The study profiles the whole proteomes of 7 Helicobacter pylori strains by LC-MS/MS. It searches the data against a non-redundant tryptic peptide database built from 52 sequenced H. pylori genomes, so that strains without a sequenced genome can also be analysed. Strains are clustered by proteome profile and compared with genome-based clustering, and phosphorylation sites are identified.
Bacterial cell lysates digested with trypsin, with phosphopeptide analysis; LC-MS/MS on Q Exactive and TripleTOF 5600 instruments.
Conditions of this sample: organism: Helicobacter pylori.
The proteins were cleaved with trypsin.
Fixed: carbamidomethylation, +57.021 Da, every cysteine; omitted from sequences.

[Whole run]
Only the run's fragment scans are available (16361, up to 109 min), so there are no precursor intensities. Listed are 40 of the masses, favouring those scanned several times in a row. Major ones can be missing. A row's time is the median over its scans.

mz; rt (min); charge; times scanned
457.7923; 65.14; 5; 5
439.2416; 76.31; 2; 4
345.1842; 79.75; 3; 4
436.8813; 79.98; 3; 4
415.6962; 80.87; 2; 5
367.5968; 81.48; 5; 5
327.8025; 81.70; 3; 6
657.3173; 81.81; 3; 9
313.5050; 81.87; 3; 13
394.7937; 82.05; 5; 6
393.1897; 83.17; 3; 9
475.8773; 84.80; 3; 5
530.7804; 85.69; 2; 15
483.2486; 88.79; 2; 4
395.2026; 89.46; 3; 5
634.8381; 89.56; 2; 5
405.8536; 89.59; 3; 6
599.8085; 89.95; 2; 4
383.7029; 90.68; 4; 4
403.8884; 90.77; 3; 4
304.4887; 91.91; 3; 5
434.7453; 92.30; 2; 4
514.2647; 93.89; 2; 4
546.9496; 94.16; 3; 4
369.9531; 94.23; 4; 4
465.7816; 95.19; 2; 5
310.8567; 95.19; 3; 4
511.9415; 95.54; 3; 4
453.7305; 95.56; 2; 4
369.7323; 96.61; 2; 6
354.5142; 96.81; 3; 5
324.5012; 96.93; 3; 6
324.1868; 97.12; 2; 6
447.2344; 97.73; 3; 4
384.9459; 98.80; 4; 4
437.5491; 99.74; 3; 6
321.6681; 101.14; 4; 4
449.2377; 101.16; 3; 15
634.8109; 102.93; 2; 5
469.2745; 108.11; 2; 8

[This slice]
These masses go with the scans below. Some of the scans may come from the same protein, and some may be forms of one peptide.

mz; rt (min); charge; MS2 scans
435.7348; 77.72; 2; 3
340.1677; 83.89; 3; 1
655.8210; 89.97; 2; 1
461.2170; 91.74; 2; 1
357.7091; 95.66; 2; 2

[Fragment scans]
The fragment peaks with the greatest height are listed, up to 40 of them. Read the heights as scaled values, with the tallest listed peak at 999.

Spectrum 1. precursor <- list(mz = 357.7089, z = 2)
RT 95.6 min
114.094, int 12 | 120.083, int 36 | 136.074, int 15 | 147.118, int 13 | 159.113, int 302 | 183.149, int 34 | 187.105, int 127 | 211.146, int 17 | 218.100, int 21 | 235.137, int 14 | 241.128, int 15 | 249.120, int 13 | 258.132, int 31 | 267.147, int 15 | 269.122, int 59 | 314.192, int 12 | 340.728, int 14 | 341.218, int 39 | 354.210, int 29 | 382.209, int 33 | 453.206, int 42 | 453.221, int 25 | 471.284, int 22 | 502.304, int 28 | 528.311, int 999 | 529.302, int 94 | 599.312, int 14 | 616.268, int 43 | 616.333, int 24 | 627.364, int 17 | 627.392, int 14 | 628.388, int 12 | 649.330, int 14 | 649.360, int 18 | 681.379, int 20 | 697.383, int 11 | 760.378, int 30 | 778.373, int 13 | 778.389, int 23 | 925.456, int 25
Peak labels: 159.113 a2, 187.105 b2, 269.122 int(GNP), 314.192 y6++, 471.284 y4, 528.311 y5, 627.392 y6
Possible sequences:
- SVGNPIK | toss-up, 60%
- another sequence or form | toss-up, 40%
Protein: Copper resistance determinant CrdA (crdA, A0ABD7CEE9), if the peptide is right

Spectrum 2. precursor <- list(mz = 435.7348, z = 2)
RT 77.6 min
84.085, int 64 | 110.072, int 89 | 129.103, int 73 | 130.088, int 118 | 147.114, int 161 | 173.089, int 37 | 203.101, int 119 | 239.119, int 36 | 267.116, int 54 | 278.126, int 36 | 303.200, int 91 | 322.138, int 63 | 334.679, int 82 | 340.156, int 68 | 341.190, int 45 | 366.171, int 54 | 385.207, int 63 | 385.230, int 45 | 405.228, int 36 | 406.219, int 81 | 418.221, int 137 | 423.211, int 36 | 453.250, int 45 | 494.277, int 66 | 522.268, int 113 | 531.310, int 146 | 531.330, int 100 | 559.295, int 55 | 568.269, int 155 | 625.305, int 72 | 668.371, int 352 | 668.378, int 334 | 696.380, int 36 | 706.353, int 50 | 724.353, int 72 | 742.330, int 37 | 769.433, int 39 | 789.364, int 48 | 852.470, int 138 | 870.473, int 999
Peak labels: 110.072 immonium H, 130.088 y1-NH3, 147.114 y1, 203.101 b2, 303.200 y3, 340.156 b3, 385.207 y7++, 418.221 y4, 453.250 b4, 531.310 y5, 568.269 b5, 625.305 b6, 668.371 y6, 706.353 b7-H2O, 724.353 b7, 769.433 y7
Possible sequences:
- TTHLDGVK | near certain, 99%
Protein: Polyprenyl synthetase family protein (F7218_04520, A0A7K1P0C9)

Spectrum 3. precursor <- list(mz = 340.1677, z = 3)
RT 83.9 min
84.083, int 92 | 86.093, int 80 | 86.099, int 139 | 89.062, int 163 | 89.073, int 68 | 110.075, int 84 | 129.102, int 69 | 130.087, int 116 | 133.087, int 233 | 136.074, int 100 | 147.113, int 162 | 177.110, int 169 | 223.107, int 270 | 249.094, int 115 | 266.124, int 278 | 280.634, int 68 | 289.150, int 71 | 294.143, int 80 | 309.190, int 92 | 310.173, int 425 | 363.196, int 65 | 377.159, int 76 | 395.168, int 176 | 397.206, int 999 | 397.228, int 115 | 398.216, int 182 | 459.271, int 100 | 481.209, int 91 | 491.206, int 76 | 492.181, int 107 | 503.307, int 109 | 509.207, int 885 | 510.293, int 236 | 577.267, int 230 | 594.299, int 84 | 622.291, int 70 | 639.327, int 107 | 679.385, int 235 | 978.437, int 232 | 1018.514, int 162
Peak labels: 129.102 y1-H2O, 130.087 y1-NH3, 136.074 immonium Y, 147.113 y1, 249.094 b2-NH3, 266.124 b2, 310.173 y2, 377.159 b3-H2O, 395.168 b3, 397.206 y3, 491.206 b4-H2O, 492.181 b4-NH3, 509.207 b4, 510.293 y4, 594.299 a5, 622.291 b5
Possible sequences:
- HQENISYK | near certain, 99%
Protein: IS701 family transposase (AM496_03775, A0ABD4B641)

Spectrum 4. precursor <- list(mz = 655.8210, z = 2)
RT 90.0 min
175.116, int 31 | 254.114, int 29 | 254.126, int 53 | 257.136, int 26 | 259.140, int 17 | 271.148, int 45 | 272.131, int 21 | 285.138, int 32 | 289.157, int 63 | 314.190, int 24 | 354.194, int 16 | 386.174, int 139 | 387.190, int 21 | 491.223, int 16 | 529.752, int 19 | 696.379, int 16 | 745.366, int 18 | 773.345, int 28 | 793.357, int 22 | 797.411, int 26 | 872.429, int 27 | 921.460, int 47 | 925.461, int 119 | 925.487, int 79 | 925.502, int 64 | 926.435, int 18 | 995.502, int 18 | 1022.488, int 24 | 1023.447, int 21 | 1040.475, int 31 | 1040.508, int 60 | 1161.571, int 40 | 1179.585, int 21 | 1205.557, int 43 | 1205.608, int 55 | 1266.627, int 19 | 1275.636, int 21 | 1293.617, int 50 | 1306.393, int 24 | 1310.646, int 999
Peak labels: 175.116 y1, 254.126 b2-NH3, 259.140 y2-NH3, 271.148 b2, 386.174 b3, 696.379 y6, 773.345 b8, 797.411 y7, 872.429 b9, 925.461 y9, 1022.488 y10-H2O, 1023.447 y10-NH3, 1040.508 y10, 1179.585 y11-NH3
Possible sequences:
- NRN[+0.9840]GATGTVYTR | near certain, 99%
Protein: Replicative DNA helicase DnaB (dnaB, O25916)

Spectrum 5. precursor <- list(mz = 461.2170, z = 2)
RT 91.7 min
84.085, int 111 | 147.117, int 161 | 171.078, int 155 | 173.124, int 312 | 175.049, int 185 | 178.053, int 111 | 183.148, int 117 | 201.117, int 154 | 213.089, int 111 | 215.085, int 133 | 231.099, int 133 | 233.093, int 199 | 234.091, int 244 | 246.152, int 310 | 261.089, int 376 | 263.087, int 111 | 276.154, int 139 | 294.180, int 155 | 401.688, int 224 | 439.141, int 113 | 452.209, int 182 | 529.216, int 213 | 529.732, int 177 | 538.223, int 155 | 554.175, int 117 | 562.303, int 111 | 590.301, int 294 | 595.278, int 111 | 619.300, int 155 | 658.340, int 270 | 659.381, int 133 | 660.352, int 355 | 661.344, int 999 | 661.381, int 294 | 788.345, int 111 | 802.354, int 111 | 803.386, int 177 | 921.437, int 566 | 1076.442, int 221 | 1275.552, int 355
Peak labels: none
Possible sequences: no peptide assigned

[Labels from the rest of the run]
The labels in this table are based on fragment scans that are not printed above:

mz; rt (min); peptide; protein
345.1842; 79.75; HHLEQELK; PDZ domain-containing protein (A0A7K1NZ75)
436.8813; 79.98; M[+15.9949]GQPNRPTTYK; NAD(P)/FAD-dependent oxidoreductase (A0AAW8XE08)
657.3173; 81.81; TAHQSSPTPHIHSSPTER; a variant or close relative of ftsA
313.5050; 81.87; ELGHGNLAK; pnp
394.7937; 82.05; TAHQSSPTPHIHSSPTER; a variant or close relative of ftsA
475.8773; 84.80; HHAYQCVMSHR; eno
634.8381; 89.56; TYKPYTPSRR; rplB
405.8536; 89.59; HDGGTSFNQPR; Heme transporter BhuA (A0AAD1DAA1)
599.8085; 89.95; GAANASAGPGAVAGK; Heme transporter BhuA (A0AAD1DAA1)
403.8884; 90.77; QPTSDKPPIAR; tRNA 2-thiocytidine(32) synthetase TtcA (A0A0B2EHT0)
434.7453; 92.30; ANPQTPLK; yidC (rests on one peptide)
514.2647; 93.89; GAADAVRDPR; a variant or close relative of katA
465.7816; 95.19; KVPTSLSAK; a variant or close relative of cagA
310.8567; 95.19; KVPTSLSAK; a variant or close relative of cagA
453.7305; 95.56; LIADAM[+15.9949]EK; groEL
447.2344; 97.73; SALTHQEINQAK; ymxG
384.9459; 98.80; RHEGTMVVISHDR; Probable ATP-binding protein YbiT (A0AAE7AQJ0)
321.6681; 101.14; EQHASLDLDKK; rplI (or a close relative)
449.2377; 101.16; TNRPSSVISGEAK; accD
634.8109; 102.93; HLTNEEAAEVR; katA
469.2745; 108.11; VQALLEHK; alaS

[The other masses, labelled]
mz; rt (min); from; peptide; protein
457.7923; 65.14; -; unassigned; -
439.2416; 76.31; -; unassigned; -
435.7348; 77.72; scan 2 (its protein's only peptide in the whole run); TTHLDGVK; Polyprenyl synthetase family protein (A0A7K1P0C9) (rests on one peptide)
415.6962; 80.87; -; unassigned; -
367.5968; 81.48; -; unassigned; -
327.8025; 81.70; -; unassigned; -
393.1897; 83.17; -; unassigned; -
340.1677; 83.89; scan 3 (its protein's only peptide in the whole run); HQENISYK; IS701 family transposase (A0ABD4B641) (rests on one peptide)
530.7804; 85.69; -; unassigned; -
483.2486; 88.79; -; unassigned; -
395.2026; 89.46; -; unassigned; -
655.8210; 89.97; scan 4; NRN[+0.9840]GATGTVYTR; dnaB
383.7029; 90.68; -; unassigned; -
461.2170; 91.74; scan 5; unassigned; -
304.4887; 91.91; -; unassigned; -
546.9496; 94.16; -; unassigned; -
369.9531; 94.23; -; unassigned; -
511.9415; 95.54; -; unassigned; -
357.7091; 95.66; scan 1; SVGNPIK (uncertain); crdA, if the peptide is right
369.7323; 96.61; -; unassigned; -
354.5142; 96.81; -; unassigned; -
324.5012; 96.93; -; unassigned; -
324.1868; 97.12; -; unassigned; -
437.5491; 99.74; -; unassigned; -